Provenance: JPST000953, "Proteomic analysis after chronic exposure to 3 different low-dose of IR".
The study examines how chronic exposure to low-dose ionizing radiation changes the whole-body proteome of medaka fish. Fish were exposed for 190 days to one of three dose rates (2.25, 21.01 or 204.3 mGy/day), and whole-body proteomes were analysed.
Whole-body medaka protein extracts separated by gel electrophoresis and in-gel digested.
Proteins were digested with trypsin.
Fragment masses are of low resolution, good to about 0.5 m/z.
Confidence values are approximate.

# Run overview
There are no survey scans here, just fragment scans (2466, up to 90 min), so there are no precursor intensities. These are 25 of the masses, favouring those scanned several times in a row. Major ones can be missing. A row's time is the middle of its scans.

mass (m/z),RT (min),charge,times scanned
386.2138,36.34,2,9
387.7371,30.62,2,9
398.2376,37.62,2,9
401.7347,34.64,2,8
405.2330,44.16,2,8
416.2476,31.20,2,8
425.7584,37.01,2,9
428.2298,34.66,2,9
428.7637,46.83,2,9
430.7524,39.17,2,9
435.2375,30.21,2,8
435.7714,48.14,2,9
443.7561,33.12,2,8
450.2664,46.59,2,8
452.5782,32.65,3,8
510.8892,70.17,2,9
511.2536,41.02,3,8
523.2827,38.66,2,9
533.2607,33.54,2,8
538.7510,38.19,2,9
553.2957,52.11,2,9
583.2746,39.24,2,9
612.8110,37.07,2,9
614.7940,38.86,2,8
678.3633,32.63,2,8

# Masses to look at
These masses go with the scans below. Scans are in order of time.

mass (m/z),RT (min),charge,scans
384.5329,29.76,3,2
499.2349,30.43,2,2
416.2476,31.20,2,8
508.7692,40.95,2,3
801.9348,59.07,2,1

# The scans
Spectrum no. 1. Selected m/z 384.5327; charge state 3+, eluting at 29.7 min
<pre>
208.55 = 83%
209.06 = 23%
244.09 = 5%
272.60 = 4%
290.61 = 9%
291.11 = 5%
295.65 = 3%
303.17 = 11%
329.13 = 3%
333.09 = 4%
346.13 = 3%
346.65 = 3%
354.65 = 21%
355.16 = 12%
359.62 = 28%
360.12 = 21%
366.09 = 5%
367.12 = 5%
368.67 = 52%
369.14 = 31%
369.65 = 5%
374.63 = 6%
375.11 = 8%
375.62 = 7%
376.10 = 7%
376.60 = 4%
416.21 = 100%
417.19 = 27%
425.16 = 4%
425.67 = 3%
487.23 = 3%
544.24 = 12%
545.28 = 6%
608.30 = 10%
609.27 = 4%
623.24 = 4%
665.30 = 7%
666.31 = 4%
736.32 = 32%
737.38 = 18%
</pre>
Peak identities:
208.55 → y3++
244.09 → b2
303.17 → y2
359.62 → b6-NH3++ or b6-H2O++
368.67 → b6++
416.21 → y3
417.19 → y3 isotope
Proposed peptide: ENFKSEIQR isolated at M+1 (confidence 45%); else EN[Deamidated]FKSEIQR (confidence 10%)

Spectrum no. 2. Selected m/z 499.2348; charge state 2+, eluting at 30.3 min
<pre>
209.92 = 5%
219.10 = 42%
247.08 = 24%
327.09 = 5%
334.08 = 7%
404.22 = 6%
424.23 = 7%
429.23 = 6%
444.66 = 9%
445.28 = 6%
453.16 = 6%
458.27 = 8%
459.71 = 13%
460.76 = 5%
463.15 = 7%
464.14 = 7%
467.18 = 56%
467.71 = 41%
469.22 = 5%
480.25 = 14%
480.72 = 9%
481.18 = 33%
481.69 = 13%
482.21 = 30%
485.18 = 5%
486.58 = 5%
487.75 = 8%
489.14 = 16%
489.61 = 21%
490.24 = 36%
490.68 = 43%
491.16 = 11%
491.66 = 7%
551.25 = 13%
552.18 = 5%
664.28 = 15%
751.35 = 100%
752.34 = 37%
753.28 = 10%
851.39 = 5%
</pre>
Peak identities:
219.10 → a2
247.08 → b2
334.08 → b3
404.22 → y3
429.23 → b4-H2O
490.68 → prec-H2O++
551.25 → y4
552.18 → y4 isotope
664.28 → y5
751.35 → y6
752.34 → y6 isotope
851.39 → b7
Proposed peptide: M[Oxidation]VSLM[Oxidation]QEK (confidence 99%)

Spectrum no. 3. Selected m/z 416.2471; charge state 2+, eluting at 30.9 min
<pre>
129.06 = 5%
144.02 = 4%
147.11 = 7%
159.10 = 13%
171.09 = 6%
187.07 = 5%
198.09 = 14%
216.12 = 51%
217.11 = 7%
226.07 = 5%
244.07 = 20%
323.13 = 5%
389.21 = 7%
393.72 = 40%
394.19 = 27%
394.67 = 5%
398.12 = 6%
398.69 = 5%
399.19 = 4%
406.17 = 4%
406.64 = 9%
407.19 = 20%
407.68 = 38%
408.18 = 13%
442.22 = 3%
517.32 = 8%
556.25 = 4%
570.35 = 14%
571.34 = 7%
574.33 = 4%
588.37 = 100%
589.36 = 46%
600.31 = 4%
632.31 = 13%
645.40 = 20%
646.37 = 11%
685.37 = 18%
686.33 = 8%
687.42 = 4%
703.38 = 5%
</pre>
Peak identities:
129.06 → y1-H2O
147.11 → y1
216.12 → a2
226.07 → b2-H2O
244.07 → b2
389.21 → y3
407.19 → prec-H2O++
517.32 → y4
570.35 → y5-H2O
588.37 → y5
589.36 → y5 isotope
685.37 → b6
703.38 → y6
Proposed peptide: KDAKEIK (confidence 75%); else DKAKELK (confidence 10%)

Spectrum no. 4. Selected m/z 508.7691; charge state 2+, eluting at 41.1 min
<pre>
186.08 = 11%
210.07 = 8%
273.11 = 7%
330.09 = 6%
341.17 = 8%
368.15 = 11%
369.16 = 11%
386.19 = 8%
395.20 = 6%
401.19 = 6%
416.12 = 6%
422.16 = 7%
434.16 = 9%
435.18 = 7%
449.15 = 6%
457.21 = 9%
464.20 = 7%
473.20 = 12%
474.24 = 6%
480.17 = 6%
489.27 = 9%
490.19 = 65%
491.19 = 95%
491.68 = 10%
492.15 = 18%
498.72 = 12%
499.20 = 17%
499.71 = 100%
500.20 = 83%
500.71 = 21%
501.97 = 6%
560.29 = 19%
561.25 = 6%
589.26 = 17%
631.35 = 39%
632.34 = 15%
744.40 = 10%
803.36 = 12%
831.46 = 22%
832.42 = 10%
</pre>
Peak identities:
186.08 → b2
273.11 → b3
368.15 → b4-H2O
369.16 → b4-NH3
386.19 → b4
457.21 → b5
464.20 → y9-H2O++
473.20 → y9++
489.27 → y4
499.71 → prec-H2O++
560.29 → y5
561.25 → y5 isotope
631.35 → y6
632.34 → y6 isotope
744.40 → y7
831.46 → y8
832.42 → y8 isotope
Proposed peptide: ANSLAANLDK (confidence 95%)

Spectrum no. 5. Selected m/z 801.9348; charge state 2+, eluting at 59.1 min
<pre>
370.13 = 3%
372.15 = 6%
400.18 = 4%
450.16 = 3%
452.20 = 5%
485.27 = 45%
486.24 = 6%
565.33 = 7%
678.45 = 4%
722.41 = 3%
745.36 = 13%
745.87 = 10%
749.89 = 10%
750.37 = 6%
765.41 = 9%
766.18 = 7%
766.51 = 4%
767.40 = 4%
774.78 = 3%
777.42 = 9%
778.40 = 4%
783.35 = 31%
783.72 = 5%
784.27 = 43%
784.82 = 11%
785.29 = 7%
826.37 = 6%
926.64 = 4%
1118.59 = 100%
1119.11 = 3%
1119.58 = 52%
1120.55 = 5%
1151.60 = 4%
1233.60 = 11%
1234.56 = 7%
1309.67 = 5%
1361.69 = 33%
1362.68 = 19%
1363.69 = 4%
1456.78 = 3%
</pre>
Peak identities:
370.13 → b4
452.20 → y4
485.27 → b5
486.24 → b5 isotope
678.45 → y6
745.36 → y14++
777.42 → y7
778.40 → y7 isotope
826.37 → b8
1118.59 → y10
1151.60 → b11
1233.60 → y11
1234.56 → y11 isotope
1309.67 → b13
1361.69 → y13
1362.68 → y13 isotope
1456.78 → b14
Proposed peptide: LKGADPEDVILSAFK (confidence 99%)

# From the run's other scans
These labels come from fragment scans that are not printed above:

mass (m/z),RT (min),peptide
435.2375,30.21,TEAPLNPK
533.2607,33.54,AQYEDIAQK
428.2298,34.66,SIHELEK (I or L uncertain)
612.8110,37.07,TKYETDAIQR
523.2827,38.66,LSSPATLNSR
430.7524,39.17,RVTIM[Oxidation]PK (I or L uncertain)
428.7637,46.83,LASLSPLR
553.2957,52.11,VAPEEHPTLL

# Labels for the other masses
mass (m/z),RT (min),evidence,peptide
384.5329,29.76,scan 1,ENFKSEIQR isolated at M+1 (only a guess)
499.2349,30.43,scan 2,M[Oxidation]VSLM[Oxidation]QEK
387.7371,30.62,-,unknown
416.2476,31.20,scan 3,KDAKEIK (uncertain)
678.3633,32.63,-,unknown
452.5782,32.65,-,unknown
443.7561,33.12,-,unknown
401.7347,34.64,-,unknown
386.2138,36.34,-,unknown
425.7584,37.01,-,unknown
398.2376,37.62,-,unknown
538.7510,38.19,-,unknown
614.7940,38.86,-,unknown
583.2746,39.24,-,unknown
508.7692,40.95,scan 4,ANSLAANLDK
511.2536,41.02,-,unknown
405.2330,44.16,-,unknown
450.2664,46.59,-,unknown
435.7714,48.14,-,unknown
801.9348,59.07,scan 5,LKGADPEDVILSAFK
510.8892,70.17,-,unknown